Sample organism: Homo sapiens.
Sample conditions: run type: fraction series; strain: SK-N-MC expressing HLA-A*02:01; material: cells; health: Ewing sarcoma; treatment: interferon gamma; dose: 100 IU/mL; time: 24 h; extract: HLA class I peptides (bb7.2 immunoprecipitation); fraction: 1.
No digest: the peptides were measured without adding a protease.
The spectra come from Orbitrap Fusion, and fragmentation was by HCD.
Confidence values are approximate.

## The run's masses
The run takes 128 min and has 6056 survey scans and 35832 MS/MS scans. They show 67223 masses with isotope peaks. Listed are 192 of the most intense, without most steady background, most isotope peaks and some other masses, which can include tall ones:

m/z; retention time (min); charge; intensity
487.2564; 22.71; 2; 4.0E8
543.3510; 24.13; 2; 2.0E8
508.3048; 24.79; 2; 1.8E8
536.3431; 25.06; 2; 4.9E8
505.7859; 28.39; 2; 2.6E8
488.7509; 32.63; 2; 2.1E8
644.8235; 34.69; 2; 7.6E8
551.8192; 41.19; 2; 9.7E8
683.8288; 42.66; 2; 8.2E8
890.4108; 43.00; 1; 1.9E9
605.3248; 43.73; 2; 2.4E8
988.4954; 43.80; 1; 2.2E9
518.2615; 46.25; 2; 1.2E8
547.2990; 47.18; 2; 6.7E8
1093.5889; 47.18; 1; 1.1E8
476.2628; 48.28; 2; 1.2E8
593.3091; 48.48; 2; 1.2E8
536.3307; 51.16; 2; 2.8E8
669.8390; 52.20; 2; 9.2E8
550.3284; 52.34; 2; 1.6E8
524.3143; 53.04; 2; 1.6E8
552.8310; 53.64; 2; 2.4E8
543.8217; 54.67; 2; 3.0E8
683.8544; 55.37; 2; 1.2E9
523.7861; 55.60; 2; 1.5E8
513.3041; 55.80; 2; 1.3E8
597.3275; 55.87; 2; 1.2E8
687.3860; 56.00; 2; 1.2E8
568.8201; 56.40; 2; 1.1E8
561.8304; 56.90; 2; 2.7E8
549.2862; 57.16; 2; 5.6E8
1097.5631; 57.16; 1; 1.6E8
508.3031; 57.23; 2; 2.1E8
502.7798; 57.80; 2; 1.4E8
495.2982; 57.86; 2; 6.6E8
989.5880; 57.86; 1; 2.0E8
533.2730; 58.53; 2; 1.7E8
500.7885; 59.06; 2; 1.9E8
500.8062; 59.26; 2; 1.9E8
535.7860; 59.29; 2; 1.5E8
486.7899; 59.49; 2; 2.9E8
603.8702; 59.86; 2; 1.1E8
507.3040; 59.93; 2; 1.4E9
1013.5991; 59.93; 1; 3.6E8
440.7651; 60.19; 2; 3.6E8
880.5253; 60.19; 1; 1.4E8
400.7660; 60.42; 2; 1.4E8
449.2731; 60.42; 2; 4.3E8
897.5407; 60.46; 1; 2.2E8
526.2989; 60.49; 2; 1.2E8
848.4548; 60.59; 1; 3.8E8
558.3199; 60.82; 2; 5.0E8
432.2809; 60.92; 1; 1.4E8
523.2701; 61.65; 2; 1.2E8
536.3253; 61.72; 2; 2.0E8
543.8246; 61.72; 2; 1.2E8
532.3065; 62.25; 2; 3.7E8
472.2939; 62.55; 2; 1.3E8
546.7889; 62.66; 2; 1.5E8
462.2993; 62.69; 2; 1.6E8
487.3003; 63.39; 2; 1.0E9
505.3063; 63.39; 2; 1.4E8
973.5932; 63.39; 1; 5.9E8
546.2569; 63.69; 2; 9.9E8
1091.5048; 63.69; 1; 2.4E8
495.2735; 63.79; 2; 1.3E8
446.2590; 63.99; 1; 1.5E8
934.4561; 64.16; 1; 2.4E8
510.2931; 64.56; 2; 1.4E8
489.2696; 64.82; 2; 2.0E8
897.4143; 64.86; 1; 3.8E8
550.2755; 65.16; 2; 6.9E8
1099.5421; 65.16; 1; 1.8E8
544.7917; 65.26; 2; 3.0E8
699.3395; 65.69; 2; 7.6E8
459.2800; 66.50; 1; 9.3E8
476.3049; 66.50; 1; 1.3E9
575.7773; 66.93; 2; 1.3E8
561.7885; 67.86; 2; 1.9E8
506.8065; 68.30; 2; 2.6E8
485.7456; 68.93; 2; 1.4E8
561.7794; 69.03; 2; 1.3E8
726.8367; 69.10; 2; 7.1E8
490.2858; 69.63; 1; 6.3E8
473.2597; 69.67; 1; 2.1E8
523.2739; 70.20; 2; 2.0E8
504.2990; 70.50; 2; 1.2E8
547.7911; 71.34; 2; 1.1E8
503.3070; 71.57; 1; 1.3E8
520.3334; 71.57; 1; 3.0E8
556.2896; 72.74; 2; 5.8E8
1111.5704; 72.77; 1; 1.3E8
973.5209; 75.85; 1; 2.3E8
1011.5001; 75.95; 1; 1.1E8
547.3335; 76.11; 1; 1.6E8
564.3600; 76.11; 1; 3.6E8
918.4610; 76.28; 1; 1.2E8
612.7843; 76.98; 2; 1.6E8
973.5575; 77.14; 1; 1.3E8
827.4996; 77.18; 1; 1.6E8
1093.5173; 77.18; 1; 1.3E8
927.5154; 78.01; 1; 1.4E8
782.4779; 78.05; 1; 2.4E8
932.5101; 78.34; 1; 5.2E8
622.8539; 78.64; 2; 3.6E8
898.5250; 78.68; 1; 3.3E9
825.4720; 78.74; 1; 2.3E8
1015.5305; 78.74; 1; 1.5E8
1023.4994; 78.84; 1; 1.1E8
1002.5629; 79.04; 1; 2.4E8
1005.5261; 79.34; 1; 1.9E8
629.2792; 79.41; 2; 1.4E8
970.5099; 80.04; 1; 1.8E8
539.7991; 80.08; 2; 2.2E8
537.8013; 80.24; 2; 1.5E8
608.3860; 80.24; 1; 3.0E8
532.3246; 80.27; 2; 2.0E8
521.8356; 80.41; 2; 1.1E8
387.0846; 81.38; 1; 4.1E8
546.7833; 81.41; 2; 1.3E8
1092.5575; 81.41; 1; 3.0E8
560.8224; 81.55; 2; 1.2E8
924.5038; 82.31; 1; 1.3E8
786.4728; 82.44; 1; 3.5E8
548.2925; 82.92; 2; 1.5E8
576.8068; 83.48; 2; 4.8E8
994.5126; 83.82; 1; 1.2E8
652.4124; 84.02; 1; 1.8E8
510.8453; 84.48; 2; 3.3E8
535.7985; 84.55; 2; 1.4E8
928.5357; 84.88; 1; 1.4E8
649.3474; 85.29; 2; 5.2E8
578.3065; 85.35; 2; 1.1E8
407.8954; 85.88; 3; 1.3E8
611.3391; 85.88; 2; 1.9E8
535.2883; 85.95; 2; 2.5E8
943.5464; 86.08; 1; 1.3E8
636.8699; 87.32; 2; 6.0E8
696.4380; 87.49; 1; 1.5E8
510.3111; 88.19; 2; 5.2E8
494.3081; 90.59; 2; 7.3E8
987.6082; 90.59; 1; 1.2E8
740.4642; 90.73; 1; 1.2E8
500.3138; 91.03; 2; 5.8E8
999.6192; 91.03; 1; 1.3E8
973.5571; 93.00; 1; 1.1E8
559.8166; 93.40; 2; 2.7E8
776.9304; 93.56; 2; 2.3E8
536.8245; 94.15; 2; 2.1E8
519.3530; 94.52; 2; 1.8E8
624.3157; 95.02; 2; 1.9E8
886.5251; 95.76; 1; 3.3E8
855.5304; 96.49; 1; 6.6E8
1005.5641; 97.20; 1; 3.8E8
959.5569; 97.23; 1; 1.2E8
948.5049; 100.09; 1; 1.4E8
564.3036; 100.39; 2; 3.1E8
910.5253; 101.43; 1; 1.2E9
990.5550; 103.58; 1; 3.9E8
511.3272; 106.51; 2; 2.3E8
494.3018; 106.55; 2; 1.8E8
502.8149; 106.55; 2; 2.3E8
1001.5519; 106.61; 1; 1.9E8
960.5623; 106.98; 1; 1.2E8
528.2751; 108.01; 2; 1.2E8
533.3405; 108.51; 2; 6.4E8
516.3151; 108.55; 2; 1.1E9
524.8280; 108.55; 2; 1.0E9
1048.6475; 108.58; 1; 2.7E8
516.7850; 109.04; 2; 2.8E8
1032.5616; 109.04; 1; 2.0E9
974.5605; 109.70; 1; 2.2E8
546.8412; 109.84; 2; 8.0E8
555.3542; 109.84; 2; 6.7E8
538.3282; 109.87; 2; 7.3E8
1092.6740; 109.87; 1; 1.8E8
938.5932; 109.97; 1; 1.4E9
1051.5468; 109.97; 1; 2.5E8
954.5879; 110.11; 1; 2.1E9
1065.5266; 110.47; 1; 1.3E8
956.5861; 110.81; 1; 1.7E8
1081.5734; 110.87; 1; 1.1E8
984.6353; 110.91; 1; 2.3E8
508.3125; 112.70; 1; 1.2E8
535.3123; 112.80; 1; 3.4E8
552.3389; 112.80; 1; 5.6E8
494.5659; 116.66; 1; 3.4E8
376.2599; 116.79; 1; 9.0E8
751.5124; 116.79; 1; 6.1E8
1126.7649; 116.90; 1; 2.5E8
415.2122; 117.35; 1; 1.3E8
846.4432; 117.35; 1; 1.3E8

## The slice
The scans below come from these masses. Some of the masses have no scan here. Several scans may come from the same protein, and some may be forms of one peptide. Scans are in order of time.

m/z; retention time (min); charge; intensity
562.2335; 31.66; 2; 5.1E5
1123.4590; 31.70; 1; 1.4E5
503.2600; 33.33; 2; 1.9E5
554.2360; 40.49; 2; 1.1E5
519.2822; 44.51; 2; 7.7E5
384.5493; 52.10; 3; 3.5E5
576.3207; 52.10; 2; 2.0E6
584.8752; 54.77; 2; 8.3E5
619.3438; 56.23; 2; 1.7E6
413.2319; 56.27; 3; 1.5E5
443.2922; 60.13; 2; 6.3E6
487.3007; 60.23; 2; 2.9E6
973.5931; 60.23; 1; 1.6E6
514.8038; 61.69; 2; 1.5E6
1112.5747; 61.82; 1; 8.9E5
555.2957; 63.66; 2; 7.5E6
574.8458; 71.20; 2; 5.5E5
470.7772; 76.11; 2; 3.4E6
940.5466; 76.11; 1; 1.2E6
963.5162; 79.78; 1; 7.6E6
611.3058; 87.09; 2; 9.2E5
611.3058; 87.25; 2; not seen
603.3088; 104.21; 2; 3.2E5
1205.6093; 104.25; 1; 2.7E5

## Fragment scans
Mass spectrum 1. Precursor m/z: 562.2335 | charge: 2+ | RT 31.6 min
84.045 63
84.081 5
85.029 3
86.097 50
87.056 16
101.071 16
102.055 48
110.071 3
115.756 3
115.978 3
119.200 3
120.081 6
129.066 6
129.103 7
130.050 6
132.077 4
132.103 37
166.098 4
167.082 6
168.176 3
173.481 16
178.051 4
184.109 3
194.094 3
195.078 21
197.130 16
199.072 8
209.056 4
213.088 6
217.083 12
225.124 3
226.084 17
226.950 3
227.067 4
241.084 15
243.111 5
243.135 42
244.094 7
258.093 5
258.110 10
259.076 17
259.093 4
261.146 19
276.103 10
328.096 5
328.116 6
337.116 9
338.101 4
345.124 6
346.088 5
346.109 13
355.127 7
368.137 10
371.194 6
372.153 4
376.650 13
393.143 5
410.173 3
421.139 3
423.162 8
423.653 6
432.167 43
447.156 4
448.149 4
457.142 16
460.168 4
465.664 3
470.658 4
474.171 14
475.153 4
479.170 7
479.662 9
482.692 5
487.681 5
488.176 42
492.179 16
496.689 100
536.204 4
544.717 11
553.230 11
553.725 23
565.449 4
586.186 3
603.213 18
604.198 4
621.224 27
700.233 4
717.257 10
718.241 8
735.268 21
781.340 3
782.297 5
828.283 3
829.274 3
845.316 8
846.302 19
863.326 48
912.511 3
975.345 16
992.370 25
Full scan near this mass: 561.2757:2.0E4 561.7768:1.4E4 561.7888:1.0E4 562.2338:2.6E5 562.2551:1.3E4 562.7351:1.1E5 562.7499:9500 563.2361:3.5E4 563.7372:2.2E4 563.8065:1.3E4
Ions assigned: 132.10: y1 +L | 261.15: y2 +E | 276.10: b2 +QM(ox) | 492.18: b4 +SE | 621.22: b5 +E | 735.27: b6 +N | 863.33: b7 +Q | 992.37: b8 +E | 243.14: y2-H2O | 371.19: y3-H2O | 258.09: b2-H2O | 259.08: b2-NH3 | 345.12: b3-H2O | 346.11: b3-NH3 | 474.17: b4-H2O | 475.15: b4-NH3 | 603.21: b5-H2O | 604.20: b5-NH3 | 717.26: b6-H2O | 718.24: b6-NH3 | 845.32: b7-H2O | 846.30: b7-NH3 | 975.35: b8-NH3 | 101.07: a1 | 553.23: prec-H2O 2+ | 553.73: prec-NH3 2+ | 199.07: SE-H2O internal | 217.08: SE internal | 226.08: EN-H2O internal | 241.08: EE-H2O internal | 243.11: NQ internal | 244.09: EN internal | 258.11: QE internal | 259.09: EE internal | 372.15: ENQ internal | 460.17: SEEN internal | 84.05: immonium E-H2O | 86.10: immonium L/I | 87.06: immonium N | 102.06: immonium E
Peptide call: QM(ox)SEENQEL
Certainty: 99%
Alternative assignments: none close
From: Centromere protein F (CENPF, P49454)

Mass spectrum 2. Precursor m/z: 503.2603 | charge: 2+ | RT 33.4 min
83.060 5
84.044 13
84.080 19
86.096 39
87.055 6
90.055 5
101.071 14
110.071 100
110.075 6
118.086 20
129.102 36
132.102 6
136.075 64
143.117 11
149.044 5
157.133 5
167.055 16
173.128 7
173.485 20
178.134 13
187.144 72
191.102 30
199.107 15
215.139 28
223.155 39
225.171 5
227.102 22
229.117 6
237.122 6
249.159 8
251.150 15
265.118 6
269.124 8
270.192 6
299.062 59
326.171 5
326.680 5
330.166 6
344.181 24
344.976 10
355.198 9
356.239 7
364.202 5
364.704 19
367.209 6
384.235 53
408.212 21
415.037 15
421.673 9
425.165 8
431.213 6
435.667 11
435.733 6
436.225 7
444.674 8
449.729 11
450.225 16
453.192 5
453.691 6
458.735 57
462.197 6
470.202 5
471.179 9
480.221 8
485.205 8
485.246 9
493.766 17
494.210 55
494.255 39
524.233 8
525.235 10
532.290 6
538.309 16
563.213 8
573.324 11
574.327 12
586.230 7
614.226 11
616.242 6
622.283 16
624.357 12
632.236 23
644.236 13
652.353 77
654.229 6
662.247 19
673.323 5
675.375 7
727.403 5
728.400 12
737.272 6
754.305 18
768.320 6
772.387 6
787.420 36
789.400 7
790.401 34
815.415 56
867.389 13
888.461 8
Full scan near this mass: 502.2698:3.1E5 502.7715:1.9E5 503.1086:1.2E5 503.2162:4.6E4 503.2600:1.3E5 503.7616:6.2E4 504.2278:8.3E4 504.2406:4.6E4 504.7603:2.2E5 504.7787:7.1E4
Ions assigned: 90.06: y1 +A | 191.10: y2 +T | 525.24: y5 +GNY | 622.28: y6 +P | 270.19: b2 +RL | 384.24: b3 +N | 538.31: b5 +PG | 652.35: b6 +N | 326.68: b6 2+ | 815.42: b7 +Y | 408.21: b7 2+ | 458.74: b8 2+ +T | 367.21: b3-NH3 | 449.73: b8-H2O 2+ | 450.23: b8-NH3 2+ | 356.24: a3 | 624.36: a6 | 787.42: a7 | 494.26: prec-H2O 2+ | 269.12: NPG internal | 86.10: immonium L/I | 87.06: immonium N | 136.08: immonium Y
Peptide call: RLNPGNYTA
Certainty: 99%
Alternative assignments: none close
From: Insulin-like growth factor 1 receptor (IGF1R, P08069)
Probably mixed in: TLDTPEKTV (2+), giving 118.09: y1 | 215.14: b2 | 330.17: b3 | 431.21: b4 | 573.32: y5 | 789.40: y7

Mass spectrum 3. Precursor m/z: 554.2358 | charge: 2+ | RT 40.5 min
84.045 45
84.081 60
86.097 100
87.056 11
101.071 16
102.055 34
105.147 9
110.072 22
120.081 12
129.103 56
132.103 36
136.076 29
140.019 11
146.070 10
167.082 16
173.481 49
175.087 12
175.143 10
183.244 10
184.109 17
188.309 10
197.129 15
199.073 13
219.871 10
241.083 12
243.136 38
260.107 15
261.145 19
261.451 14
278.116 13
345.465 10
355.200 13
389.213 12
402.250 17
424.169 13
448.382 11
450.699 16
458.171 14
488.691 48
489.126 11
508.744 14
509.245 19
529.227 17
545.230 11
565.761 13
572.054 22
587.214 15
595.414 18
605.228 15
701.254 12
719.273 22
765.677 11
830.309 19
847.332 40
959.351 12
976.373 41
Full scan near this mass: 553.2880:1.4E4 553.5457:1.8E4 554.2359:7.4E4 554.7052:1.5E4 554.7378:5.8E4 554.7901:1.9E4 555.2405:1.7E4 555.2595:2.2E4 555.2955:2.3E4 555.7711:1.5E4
Against scan 1, the neutral mass is about 16.00 Da lighter. The peaks in common include scan 1's y1 and y2. Moved by the same mass: scan 1's b2 to 260.11, b5 to 605.23, b6 to 719.27, b7 to 847.33, b8 to 976.37.
Ions assigned: 132.10: y1 +L | 261.15: y2 +E | 389.21: y3 +Q | 260.11: b2 +QM | 605.23: b5 +SEE | 719.27: b6 +N | 847.33: b7 +Q | 976.37: b8 +E | 243.14: y2-H2O | 458.17: b4-H2O | 587.21: b5-H2O | 701.25: b6-H2O | 830.31: b7-NH3 | 959.35: b8-NH3 | 101.07: a1 | 545.23: prec-H2O 2+ | 84.05: immonium E-H2O | 86.10: immonium L/I | 87.06: immonium N | 102.06: immonium E
Peptide call: QMSEENQEL
Certainty: 99%
Alternative assignments: none close
From: Centromere protein F (CENPF, P49454)

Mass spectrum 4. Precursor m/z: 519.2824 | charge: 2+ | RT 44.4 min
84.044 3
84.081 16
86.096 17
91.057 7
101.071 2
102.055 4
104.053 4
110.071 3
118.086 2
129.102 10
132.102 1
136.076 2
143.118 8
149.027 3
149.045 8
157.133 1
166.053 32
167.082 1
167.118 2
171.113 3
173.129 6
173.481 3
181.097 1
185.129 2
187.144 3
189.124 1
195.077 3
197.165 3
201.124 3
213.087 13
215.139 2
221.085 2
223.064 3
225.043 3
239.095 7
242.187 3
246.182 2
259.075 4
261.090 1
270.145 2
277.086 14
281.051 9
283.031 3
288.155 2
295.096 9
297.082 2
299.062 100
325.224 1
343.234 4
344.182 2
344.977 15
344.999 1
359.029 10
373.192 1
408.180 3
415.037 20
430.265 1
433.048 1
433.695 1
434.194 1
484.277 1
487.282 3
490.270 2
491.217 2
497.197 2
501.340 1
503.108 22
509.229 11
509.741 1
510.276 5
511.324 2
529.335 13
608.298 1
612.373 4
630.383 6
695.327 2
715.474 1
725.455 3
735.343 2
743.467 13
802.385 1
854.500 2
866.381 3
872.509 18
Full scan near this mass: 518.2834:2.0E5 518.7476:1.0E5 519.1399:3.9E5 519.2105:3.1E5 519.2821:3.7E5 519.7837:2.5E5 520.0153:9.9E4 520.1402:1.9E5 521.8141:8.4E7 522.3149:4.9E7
Ions assigned: 166.05: y1 +M(ox) | 295.10: y2 +E | 408.18: y3 +L | 509.23: y4 +T | 608.30: y5 +V | 695.33: y6 +S | 242.19: b2 +KL | 343.23: b3 +T | 430.27: b4 +S | 529.34: b5 +V | 630.38: b6 +T | 743.47: b7 +L | 872.51: b8 +E | 277.09: y2-H2O | 344.18: y3-CH4SO | 491.22: y4-H2O | 325.22: b3-H2O | 511.32: b5-H2O | 612.37: b6-H2O | 725.46: b7-H2O | 854.50: b8-H2O | 501.34: a5 | 715.47: a7 | 487.28: prec-CH4SO 2+ | 510.28: prec-H2O 2+ | 270.15: TSV-H2O internal | 288.16: TSV internal | 84.04: immonium E-H2O | 84.08: immonium K-NH3 | 86.10: immonium L/I | 102.06: immonium E | 104.05: immonium M
Peptide call: KLTSVTLEM(ox)
Certainty: 99%
Alternative assignments: none close
From: Centromere protein F (CENPF, P49454)

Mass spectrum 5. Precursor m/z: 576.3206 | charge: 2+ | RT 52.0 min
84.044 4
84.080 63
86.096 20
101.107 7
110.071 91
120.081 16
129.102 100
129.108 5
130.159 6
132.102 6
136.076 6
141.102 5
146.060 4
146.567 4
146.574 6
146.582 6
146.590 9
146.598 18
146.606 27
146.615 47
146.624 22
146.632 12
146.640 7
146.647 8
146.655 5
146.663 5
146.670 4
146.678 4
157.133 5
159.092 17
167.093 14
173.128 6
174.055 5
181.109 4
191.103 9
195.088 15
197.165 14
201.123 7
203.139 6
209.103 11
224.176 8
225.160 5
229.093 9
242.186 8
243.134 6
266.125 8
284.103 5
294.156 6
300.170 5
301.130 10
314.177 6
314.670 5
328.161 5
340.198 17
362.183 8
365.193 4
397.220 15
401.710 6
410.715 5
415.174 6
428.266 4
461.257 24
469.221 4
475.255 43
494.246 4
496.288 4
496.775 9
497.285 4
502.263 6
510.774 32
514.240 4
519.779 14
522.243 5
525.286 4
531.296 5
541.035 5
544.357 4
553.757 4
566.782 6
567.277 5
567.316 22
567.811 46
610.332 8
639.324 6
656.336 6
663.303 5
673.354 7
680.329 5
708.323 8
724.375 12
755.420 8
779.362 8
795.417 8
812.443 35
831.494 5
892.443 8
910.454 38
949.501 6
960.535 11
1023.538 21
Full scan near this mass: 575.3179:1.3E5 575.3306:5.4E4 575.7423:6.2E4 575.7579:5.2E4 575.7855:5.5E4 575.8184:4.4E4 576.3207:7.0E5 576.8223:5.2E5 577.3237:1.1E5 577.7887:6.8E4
Ions assigned: 132.10: y1 +L | 203.14: y2 +A | 340.20: y3 +H | 397.22: y4 +G | 496.29: y5 +V | 610.33: y6 +N | 724.38: y7 +N | 910.45: y8 +W | 1023.54: y9 +L | 242.19: b2 +KL | 428.27: b3 +W | 755.42: b6 +NNV | 812.44: b7 +G | 949.50: b8 +H | 475.26: b8 2+ | 510.77: b9 2+ +A | 224.18: b2-H2O | 225.16: b2-NH3 | 525.29: b4-NH3 | 639.32: b5-NH3 | 795.42: b7-NH3 | 502.26: b9-NH3 2+ | 101.11: a1 | 567.32: prec-H2O 2+ | 567.81: prec-NH3 2+ | 167.09: GH-CO internal | 181.11: HA-CO internal | 195.09: GH internal | 209.10: HA internal | 229.09: NN internal | 266.13: GHA internal | 294.16: VGH internal | 300.17: LW internal | 301.13: WN internal | 328.16: NNV internal | 365.19: VGHA internal | 415.17: WNN internal | 514.24: WNNV internal | 84.08: immonium K-NH3 | 86.10: immonium L/I | 110.07: immonium H | 159.09: immonium W
Peptide call: KLWNNVGHAL
Certainty: 99%
Alternative assignments: none close
From: Protein O-mannosyl-transferase TMTC3 (TMTC3, Q6ZXV5)

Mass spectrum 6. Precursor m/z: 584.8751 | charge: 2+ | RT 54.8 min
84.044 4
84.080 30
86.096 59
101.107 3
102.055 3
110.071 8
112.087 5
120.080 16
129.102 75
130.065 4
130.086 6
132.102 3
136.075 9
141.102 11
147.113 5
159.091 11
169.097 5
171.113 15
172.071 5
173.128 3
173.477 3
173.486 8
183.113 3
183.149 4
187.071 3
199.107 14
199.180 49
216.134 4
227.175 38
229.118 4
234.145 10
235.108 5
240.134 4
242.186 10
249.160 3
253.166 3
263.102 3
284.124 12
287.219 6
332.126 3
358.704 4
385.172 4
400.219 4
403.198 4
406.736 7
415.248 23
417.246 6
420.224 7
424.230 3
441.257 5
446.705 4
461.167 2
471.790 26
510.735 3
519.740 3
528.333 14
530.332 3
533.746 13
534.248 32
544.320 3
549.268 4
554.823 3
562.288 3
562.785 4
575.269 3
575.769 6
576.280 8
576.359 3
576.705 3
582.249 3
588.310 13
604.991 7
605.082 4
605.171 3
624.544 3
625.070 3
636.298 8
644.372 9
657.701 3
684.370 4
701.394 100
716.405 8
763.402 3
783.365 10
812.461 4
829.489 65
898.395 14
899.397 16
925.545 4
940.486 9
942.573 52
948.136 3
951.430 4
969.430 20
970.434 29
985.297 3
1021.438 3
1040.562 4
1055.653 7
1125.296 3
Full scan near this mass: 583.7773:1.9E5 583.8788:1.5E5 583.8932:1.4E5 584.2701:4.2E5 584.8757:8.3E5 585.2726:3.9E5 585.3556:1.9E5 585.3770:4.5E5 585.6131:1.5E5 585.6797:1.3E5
Ions assigned: none
Peptide call: unidentified

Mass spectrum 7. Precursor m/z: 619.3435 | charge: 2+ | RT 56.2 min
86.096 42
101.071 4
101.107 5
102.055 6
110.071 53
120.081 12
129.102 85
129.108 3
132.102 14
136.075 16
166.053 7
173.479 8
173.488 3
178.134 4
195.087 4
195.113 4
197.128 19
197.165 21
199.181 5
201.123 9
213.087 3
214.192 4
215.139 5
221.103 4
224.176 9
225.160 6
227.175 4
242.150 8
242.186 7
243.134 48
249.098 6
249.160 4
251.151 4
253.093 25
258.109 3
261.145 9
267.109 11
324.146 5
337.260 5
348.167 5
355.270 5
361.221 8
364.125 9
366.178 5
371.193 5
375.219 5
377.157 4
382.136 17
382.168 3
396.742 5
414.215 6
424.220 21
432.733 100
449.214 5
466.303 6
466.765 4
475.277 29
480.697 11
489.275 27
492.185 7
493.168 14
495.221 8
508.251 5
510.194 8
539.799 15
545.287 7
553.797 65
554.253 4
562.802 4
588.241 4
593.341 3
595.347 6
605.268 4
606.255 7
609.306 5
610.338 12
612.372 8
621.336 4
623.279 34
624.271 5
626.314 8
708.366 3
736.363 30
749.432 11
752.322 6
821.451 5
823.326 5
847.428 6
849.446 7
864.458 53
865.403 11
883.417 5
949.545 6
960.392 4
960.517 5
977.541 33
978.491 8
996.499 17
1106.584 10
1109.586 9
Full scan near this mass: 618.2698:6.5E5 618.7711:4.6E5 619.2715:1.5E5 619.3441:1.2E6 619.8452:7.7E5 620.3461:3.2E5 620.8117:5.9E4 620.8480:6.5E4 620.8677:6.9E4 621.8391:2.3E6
Ions assigned: 132.10: y1 +L | 261.15: y2 +E | 626.31: y5 +HDI | 883.42: y7 +QE | 996.50: y8 +L | 1109.59: y9 +L | 242.19: b2 +KL | 355.27: b3 +L | 612.37: b5 +QE | 749.43: b6 +H | 375.22: b6 2+ | 864.46: b7 +D | 432.73: b7 2+ | 977.54: b8 +I | 489.28: b8 2+ | 1106.58: b9 +E | 553.80: b9 2+ | 243.13: y2-H2O | 865.40: y7-H2O | 978.49: y8-H2O | 224.18: b2-H2O | 225.16: b2-NH3 | 337.26: b3-H2O | 466.30: b4-NH3 | 595.35: b5-NH3 | 847.43: b7-NH3 | 424.22: b7-NH3 2+ | 960.52: b8-NH3 | 545.29: b9-NH3 2+ | 101.11: a1 | 214.19: a2 | 949.55: a8 | 610.34: prec-H2O 2+ | 199.18: LL-CO internal | 227.18: LL internal | 242.15: LQ internal | 249.10: EH-H2O internal | 253.09: HD internal | 258.11: QE internal | 267.11: EH internal | 364.13: EHD-H2O internal | 366.18: HDI internal | 371.19: LQE internal | 382.14: EHD internal | 495.22: EHDI internal | 508.25: LQEH internal | 510.19: QEHD internal | 86.10: immonium L/I | 101.07: immonium Q | 102.06: immonium E | 110.07: immonium H
Peptide call: KLLQEHDIEL
Certainty: 99%
Alternative assignments: none close
From: Small G protein signaling modulator 3 (SGSM3, Q96HU1)

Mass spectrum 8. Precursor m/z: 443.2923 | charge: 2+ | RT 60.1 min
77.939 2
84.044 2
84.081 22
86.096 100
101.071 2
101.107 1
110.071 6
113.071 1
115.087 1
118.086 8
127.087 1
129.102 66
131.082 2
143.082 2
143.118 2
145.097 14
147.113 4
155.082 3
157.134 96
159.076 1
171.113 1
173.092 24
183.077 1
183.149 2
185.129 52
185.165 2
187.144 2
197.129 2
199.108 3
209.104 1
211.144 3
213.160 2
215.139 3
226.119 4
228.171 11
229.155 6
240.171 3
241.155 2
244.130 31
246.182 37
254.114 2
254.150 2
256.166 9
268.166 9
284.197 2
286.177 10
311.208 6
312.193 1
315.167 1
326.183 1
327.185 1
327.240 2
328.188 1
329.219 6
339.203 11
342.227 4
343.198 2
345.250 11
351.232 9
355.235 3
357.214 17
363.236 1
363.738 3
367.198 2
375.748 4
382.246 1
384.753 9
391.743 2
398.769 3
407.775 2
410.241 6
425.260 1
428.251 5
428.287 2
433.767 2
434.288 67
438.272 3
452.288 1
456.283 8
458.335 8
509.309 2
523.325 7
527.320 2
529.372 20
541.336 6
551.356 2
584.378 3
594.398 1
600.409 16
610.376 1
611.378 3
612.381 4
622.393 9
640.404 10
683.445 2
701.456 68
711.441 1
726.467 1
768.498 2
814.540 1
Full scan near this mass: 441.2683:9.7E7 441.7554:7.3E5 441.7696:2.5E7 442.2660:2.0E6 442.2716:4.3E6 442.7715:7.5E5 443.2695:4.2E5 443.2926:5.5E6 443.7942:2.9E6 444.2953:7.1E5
Ions assigned: 118.09: y1 +V | 246.18: y2 +K | 345.25: y3 +V | 458.34: y4 +L | 529.37: y5 +A | 600.41: y6 +A | 701.46: y7 +T | 351.23: y7 2+ | 814.54: y8 +L | 407.78: y8 2+ | 185.13: b2 +AL | 286.18: b3 +T | 357.21: b4 +A | 428.25: b5 +A | 541.34: b6 +L | 640.40: b7 +V | 768.50: b8 +K | 384.75: b8 2+ | 228.17: y2-H2O | 229.16: y2-NH3 | 327.24: y3-H2O | 683.45: y7-H2O | 342.23: y7-H2O 2+ | 398.77: y8-H2O 2+ | 268.17: b3-H2O | 339.20: b4-H2O | 410.24: b5-H2O | 523.33: b6-H2O | 622.39: b7-H2O | 375.75: b8-H2O 2+ | 157.13: a2 | 329.22: a4 | 434.29: prec-H2O 2+ | 115.09: AA-CO internal | 143.08: AA internal | 145.10: TA-CO internal | 155.08: TA-H2O internal | 173.09: TA internal | 185.17: LV-CO internal | 187.14: LT-CO internal | 197.13: LT-H2O internal | 213.16: LV internal | 215.14: LT internal | 226.12: TAA-H2O internal | 244.13: TAA internal | 256.17: AAL internal | 284.20: ALV internal | 355.24: AALV internal | 84.08: immonium K-NH3 | 86.10: immonium L/I | 101.11: immonium K
Peptide call: ALTAALVKV
Certainty: 99%
Alternative assignments: none close
From: Equilibrative nucleoside transporter 2 (SLC29A2, Q14542)

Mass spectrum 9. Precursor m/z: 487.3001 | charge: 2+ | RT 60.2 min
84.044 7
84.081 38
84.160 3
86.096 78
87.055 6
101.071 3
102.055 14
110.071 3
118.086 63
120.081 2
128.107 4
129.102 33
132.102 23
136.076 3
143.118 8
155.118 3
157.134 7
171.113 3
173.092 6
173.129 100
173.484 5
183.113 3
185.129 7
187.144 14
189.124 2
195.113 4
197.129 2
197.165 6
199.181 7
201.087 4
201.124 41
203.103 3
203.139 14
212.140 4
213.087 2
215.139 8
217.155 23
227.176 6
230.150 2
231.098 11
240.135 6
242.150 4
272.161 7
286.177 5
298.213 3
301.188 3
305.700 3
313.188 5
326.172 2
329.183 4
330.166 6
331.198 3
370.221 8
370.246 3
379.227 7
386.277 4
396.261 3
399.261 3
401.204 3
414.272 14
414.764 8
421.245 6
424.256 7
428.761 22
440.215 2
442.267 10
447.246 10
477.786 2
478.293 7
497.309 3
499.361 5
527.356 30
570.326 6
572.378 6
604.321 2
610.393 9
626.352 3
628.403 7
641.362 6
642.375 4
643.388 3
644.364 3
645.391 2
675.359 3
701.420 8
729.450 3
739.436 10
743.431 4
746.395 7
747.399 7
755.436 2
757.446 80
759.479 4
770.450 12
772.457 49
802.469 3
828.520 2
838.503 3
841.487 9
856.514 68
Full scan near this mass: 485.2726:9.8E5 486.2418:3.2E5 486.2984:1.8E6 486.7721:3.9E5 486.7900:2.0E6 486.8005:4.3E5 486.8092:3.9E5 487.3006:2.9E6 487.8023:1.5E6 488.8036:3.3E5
Ions assigned: 118.09: y1 +V | 217.16: y2 +V | 447.25: y4 +TE | 230.15: b2 +KT | 301.19: b3 +A | 414.27: b4 +L | 527.36: b5 +I | 628.40: b6 +T | 757.45: b7 +E | 379.23: b7 2+ | 856.51: b8 +V | 428.76: b8 2+ | 212.14: b2-H2O | 396.26: b4-H2O | 610.39: b6-H2O | 305.70: b6-H2O 2+ | 739.44: b7-H2O | 370.22: b7-H2O 2+ | 838.50: b8-H2O | 386.28: a4 | 499.36: a5 | 729.45: a7 | 828.52: a8 | 478.29: prec-H2O 2+ | 157.13: AL-CO internal | 173.09: TA internal | 185.13: AL internal | 187.14: IT-CO internal | 197.13: IT-H2O internal | 199.18: LI-CO internal | 203.10: TE-CO internal | 213.09: TE-H2O internal | 215.14: IT internal | 227.18: LI internal | 231.10: TE internal | 286.18: TAL internal | 298.21: ALI internal | 330.17: TEV internal | 399.26: TALI internal | 84.04: immonium E-H2O | 84.08: immonium K-NH3 | 86.10: immonium L/I | 102.06: immonium E
Peptide call: KTALITEVV
Certainty: 99%
Alternative assignments: none close
From: C2 domain-containing protein 3 (C2CD3, Q4AC94)
Probably mixed in: SLAEKIQAL (2+), giving 132.10: y1 | 201.12: b2 | 203.14: y2 | 272.16: b3 | 331.20: y3 | 401.20: b4 | 572.38: y5 | 701.42: y6 | 772.46: y7

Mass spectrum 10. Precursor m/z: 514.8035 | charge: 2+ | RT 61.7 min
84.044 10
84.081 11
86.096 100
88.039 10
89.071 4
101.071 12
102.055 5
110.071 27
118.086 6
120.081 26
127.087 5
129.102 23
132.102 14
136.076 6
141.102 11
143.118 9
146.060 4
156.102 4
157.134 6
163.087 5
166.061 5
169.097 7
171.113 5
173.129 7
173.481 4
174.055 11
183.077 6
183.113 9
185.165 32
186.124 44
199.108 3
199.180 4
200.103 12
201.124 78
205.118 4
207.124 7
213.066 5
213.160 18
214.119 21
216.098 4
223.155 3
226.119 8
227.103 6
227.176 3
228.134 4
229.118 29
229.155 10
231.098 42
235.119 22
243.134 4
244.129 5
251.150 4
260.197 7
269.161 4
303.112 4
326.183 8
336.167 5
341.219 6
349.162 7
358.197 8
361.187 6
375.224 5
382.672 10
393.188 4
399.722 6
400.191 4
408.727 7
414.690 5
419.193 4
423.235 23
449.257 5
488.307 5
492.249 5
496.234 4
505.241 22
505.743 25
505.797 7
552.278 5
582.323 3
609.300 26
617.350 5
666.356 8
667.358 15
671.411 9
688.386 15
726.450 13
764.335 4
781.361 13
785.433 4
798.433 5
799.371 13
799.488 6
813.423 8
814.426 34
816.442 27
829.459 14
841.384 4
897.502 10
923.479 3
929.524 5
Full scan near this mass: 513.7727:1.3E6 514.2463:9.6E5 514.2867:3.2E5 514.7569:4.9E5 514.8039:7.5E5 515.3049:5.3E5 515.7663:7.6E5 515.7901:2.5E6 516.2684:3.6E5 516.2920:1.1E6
Ions assigned: 132.10: y1 +L | 260.20: y2 +K | 375.22: y3 +D | 488.31: y4 +L | 617.35: y5 +E | 688.39: y6 +A | 816.44: y7 +Q | 408.73: y7 2+ | 929.52: y8 +L | 213.16: b2 +VL | 341.22: b3 +Q | 897.50: b8 | 449.26: b8 2+ | 358.20: y3-NH3 | 798.43: y7-H2O | 399.72: y7-H2O 2+ | 185.17: a2 | 505.80: prec-H2O 2+ | 84.04: immonium E-H2O | 84.08: immonium K-NH3 | 86.10: immonium L/I | 88.04: immonium D | 101.07: immonium Q | 102.06: immonium E
Peptide call: VLQAELDKL
Certainty: 99%
Alternative assignments: none close
From: Centromere protein F (CENPF, P49454)

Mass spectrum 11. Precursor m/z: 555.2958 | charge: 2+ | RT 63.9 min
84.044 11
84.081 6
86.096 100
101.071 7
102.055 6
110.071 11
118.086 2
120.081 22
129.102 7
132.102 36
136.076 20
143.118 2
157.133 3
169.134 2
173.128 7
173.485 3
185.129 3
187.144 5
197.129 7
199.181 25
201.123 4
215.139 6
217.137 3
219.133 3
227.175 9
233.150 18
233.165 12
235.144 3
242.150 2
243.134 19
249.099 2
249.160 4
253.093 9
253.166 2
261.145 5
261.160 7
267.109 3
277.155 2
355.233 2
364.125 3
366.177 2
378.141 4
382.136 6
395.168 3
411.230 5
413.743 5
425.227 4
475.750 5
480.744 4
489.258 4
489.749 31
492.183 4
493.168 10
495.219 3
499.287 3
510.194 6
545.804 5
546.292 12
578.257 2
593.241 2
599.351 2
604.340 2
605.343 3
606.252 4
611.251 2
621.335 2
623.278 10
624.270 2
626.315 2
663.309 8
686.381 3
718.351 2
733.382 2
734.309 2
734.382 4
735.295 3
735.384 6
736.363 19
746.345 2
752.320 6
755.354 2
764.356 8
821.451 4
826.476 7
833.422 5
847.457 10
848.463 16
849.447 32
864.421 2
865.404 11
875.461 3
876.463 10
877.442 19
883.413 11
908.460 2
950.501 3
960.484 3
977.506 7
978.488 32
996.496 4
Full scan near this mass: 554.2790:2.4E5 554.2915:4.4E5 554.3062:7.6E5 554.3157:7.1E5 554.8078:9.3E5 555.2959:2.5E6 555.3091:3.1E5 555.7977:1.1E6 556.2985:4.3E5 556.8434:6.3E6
Against scan 7, this peptide measures about 128.10 Da lighter. Shared peaks include scan 7's y1, y2, y5, y7 and y8. Moved by the same mass, divided by the ion's charge: that scan's b3 to 227.18 (b2 here), b6 to 621.34 (b5 here), b7 to 736.36 (b6 here), b8 to 849.45 (b7 here), b8 2+ to 425.23 (b7 2+ here).
Ions assigned: 132.10: y1 +L | 261.15: y2 +E | 489.26: y4 +DI | 626.32: y5 +H | 755.35: y6 +E | 883.41: y7 +Q | 996.50: y8 +L | 227.18: b2 +LL | 355.23: b3 +Q | 621.34: b5 +EH | 736.36: b6 +D | 849.45: b7 +I | 425.23: b7 2+ | 978.49: b8 +E | 489.75: b8 2+ | 243.13: y2-H2O | 865.40: y7-H2O | 718.35: b6-H2O | 960.48: b8-H2O | 480.74: b8-H2O 2+ | 199.18: a2 | 821.45: a7 | 546.29: prec-H2O 2+ | 242.15: LQ internal | 249.10: EH-H2O internal | 253.09: HD internal | 267.11: EH internal | 364.13: EHD-H2O internal | 366.18: HDI internal | 382.14: EHD internal | 395.17: QEH internal | 495.22: EHDI internal | 510.19: QEHD internal | 84.04: immonium E-H2O | 86.10: immonium L/I | 101.07: immonium Q | 102.06: immonium E | 110.07: immonium H
Peptide call: LLQEHDIEL
Certainty: 99%
Alternative assignments: none close
From: Small G protein signaling modulator 3 (SGSM3, Q96HU1)

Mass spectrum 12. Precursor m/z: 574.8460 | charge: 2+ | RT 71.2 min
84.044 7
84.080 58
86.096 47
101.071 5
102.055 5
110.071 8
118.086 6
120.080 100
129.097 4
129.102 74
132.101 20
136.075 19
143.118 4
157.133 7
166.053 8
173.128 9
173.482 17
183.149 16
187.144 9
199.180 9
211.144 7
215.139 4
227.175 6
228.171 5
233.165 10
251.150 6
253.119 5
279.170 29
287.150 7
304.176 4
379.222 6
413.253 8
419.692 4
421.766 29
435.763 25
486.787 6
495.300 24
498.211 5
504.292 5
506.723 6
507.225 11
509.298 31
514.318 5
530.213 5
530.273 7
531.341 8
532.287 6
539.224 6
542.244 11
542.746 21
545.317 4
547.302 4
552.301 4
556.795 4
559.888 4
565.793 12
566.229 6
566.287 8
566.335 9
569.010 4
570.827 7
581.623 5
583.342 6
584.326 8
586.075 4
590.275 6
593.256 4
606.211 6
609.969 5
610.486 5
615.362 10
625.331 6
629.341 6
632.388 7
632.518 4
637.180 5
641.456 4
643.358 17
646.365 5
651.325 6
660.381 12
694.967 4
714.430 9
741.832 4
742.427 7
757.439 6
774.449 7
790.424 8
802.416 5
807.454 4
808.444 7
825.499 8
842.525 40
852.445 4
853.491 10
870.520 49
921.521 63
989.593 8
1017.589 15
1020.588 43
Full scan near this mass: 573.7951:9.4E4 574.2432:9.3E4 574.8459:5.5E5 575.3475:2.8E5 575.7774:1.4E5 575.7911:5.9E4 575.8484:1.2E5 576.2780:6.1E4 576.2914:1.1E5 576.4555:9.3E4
Ions assigned: 132.10: y1 +L | 279.17: y2 +F | 774.45: y6 | 921.52: y7 +F | 1020.59: y8 +V | 228.17: b2 +KV | 531.34: b4 +FR | 660.38: b5 +E | 757.44: b6 +P | 379.22: b6 2+ | 870.52: b7 +L | 435.76: b7 2+ | 1017.59: b8 +F | 509.30: b8 2+ | 211.14: b2-NH3 | 514.32: b4-NH3 | 643.36: b5-NH3 | 853.49: b7-NH3 | 632.39: a5 | 842.53: a7 | 989.59: a8 | 566.34: prec-NH3 2+ | 304.18: FR internal | 530.27: FREP internal | 532.29: VFRE internal | 84.04: immonium E-H2O | 84.08: immonium K-NH3 | 86.10: immonium L/I | 102.06: immonium E | 120.08: immonium F
Peptide call: KVFREPLFL
Certainty: 99%
Alternative assignments: none close
From: Cathepsin L2 (CTSV, O60911)

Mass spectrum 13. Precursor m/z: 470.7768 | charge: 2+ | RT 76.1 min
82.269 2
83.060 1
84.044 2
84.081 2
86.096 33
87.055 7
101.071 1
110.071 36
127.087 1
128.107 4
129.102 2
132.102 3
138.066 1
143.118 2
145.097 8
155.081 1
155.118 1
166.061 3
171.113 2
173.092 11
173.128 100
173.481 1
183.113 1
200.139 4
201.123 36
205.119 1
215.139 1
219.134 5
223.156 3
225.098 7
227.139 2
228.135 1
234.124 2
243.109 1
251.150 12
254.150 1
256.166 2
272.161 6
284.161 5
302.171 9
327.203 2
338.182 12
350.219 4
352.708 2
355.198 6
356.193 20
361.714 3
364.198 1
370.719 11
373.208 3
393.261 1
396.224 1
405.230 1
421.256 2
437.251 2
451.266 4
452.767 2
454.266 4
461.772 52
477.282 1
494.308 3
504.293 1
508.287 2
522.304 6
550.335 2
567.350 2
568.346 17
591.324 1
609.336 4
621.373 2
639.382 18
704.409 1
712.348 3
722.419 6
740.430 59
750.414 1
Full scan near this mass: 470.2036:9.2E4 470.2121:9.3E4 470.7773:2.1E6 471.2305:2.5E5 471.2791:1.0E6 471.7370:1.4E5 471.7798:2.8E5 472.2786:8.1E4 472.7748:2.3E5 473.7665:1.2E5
Ions assigned: 132.10: y1 +L | 219.13: y2 +S | 356.19: y3 +H | 568.35: y5 +VL | 639.38: y6 +A | 740.43: y7 +T | 370.72: y7 2+ | 201.12: b2 +SL | 302.17: b3 +T | 373.21: b4 +A | 722.42: b7 +VLH | 361.71: b7 2+ | 405.23: b8 2+ +S | 338.18: y3-H2O | 451.27: y4-H2O | 550.34: y5-H2O | 621.37: y6-H2O | 183.11: b2-H2O | 284.16: b3-H2O | 355.20: b4-H2O | 454.27: b5-H2O | 567.35: b6-H2O | 704.41: b7-H2O | 352.71: b7-H2O 2+ | 396.22: b8-H2O 2+ | 173.13: a2 | 461.77: prec-H2O 2+ | 143.12: AV-CO internal | 145.10: TA-CO internal | 155.08: TA-H2O internal | 171.11: AV internal | 173.09: TA internal | 215.14: LT internal | 223.16: LH-CO internal | 225.10: HS internal | 251.15: LH internal | 254.15: TAV-H2O internal | 272.16: TAV internal | 350.22: VLH internal | 421.26: AVLH internal | 437.25: VLHS internal | 86.10: immonium L/I | 110.07: immonium H
Peptide call: SLTAVLHSL
Certainty: 99%
Alternative assignments: none close
From: 52 kDa repressor of the inhibitor of the protein kinase (THAP12, O43422)

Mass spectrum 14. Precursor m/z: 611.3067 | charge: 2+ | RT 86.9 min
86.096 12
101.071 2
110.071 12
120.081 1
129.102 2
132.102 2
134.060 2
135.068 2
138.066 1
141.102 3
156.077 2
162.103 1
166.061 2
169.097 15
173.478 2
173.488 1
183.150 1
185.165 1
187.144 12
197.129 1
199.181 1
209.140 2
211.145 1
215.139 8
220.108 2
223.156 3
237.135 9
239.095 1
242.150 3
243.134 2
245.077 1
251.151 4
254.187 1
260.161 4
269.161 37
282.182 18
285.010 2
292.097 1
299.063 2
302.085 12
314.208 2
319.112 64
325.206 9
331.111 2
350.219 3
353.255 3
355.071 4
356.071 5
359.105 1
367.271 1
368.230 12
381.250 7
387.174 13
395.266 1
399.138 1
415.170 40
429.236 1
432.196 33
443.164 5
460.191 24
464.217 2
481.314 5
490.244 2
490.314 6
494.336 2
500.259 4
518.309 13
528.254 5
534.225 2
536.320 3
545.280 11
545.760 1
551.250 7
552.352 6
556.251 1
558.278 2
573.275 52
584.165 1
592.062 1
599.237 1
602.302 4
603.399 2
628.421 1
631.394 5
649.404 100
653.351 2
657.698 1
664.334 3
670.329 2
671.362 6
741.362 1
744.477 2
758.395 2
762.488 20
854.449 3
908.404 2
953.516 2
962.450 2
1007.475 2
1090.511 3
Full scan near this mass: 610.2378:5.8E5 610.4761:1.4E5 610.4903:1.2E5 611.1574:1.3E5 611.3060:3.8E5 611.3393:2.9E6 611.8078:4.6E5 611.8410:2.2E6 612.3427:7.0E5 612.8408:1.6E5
Ions assigned: 132.10: y1 +L | 260.16: y2 +Q | 464.22: y4 +GM(ox) | 551.25: y5 +S | 664.33: y6 +L | 908.40: y8 +DE | 1007.48: y9 +V | 215.14: b2 +TL | 314.21: b3 +V | 429.24: b4 +D | 558.28: b5 +E | 671.36: b6 +L | 758.40: b7 +S | 962.45: b9 +GM(ox) | 1090.51: b10 +Q | 242.15: y2-H2O | 243.13: y2-NH3 | 534.23: y5-NH3 | 197.13: b2-H2O | 653.35: b6-H2O | 187.14: a2 | 602.30: prec-H2O 2+ | 86.10: immonium L/I | 101.07: immonium Q
Peptide call: TLVDELSGM(ox)QL
Certainty: 90%
Alternative assignments: none close
From: Protein LZIC (LZIC, Q8WZA0)

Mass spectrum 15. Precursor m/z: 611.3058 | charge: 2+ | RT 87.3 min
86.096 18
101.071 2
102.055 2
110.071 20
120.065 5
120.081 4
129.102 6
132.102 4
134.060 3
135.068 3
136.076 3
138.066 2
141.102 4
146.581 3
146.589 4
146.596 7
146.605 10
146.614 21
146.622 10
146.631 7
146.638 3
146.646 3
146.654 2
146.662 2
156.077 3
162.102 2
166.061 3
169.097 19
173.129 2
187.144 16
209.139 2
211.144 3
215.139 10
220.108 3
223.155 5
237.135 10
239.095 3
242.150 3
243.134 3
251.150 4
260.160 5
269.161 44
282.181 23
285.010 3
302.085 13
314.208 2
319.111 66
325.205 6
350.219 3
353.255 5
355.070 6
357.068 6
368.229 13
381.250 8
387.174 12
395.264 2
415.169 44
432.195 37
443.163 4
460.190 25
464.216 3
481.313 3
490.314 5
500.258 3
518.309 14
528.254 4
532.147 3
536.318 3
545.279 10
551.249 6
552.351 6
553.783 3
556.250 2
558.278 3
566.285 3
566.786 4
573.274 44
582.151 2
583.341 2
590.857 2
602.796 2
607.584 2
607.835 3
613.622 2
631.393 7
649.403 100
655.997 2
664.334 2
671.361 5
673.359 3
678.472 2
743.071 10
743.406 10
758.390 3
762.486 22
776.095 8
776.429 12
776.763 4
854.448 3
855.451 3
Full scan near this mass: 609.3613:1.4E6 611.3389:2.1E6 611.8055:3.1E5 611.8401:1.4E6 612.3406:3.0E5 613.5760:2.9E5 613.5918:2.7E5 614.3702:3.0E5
Same precursor as scan 14 and at about the same time. Shared peaks include that scan's b5, b6, b7, y1, y2, y4, y5 and y6.
Ions assigned: 132.10: y1 +L | 260.16: y2 +Q | 464.22: y4 +GM(ox) | 551.25: y5 +S | 664.33: y6 +L | 215.14: b2 +TL | 314.21: b3 +V | 558.28: b5 +DE | 671.36: b6 +L | 758.39: b7 +S | 242.15: y2-H2O | 243.13: y2-NH3 | 187.14: a2 | 602.80: prec-NH3 2+ | 86.10: immonium L/I | 101.07: immonium Q | 102.06: immonium E
Peptide call: TLVDELSGM(ox)QL
Certainty: 90%
Alternative assignments: none close
From: Protein LZIC (LZIC, Q8WZA0)

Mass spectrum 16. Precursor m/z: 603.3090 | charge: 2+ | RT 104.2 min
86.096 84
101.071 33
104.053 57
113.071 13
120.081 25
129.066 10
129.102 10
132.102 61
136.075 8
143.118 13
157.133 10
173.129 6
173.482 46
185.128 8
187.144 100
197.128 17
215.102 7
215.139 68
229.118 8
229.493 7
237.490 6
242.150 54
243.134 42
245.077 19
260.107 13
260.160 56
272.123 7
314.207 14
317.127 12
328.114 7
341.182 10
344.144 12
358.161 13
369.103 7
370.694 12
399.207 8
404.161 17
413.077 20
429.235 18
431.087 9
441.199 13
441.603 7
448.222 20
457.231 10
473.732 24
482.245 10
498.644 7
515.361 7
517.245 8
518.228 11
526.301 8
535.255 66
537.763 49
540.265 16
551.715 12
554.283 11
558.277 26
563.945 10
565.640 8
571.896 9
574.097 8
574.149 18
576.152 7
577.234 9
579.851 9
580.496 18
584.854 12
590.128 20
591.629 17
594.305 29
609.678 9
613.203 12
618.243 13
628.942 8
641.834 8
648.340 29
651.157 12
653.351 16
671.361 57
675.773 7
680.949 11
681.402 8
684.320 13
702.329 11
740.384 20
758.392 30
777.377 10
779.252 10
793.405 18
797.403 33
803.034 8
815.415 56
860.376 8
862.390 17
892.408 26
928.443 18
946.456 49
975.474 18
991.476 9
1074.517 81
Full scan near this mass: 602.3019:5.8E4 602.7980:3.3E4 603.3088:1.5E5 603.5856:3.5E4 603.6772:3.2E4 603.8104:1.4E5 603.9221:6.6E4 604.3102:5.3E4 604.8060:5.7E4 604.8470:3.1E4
Compared with scan 15, the neutral mass is about 15.99 Da lighter. The peaks in common include scan 15's b2, b3, b5, b6, b7, y1 and y2. Shifted by that mass: scan 15's y4 to 448.22, y5 to 535.26, y6 to 648.34.
Ions assigned: 132.10: y1 +L | 260.16: y2 +Q | 448.22: y4 +GM | 535.26: y5 +S | 648.34: y6 +L | 777.38: y7 +E | 892.41: y8 +D | 991.48: y9 +V | 215.14: b2 +TL | 314.21: b3 +V | 429.24: b4 +D | 558.28: b5 +E | 671.36: b6 +L | 758.39: b7 +S | 815.42: b8 +G | 946.46: b9 +M | 1074.52: b10 +Q | 242.15: y2-H2O | 243.13: y2-NH3 | 517.25: y5-H2O | 518.23: y5-NH3 | 197.13: b2-H2O | 540.27: b5-H2O | 653.35: b6-H2O | 740.38: b7-H2O | 797.40: b8-H2O | 928.44: b9-H2O | 187.14: a2 | 594.31: prec-H2O 2+ | 215.10: VD internal | 245.08: DE internal | 260.11: MQ internal | 317.13: GMQ internal | 344.14: VDE internal | 358.16: DEL internal | 404.16: SGMQ internal | 457.23: LVDE internal | 86.10: immonium L/I | 101.07: immonium Q | 104.05: immonium M
Peptide call: TLVDELSGMQL
Certainty: 99%
Alternative assignments: none close
From: Protein LZIC (LZIC, Q8WZA0)

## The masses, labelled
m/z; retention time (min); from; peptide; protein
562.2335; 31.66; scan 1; QM(ox)SEENQEL; CENPF
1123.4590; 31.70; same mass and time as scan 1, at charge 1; QM(ox)SEENQEL; CENPF
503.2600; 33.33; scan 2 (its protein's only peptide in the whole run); RLNPGNYTA; IGF1R (rests on one peptide)
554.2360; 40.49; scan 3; QMSEENQEL; CENPF
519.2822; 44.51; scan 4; KLTSVTLEM(ox); CENPF
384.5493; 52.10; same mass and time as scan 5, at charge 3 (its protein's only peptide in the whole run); KLWNNVGHAL; TMTC3 (rests on one peptide)
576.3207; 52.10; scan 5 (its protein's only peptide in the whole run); KLWNNVGHAL; TMTC3 (rests on one peptide)
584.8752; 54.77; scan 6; no label; -
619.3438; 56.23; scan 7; KLLQEHDIEL; SGSM3
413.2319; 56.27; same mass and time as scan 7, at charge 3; KLLQEHDIEL; SGSM3
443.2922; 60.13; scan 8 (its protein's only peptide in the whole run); ALTAALVKV; SLC29A2 (rests on one peptide)
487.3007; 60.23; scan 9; KTALITEVV; C2CD3
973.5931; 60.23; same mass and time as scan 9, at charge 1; KTALITEVV; C2CD3
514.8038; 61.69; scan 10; VLQAELDKL; CENPF
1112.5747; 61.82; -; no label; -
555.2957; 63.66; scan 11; LLQEHDIEL; SGSM3
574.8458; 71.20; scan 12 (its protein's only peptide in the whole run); KVFREPLFL; CTSV (rests on one peptide)
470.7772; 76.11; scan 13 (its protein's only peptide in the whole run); SLTAVLHSL; THAP12 (rests on one peptide)
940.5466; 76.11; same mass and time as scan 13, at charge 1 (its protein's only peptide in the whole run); SLTAVLHSL; THAP12 (rests on one peptide)
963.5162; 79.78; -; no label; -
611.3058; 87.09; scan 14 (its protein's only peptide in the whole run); TLVDELSGM(ox)QL; LZIC (rests on one peptide)
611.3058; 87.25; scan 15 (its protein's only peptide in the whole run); TLVDELSGM(ox)QL; LZIC (rests on one peptide)
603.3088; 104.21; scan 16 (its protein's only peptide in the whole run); TLVDELSGMQL; LZIC (rests on one peptide)
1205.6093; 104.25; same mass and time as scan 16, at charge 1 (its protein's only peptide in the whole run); TLVDELSGMQL; LZIC (rests on one peptide)

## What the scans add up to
- Scans 1, 3, 4 and 10: 3 peptides of Centromere protein F (CENPF, P49454). These scans cover residues 434-442, 1612-1620 and 2164-2172 of its 3114 residues.
- Scans 7 and 11: 2 peptides of Small G protein signaling modulator 3 (SGSM3, Q96HU1). These scans cover residues 264-273 of its 749 residues.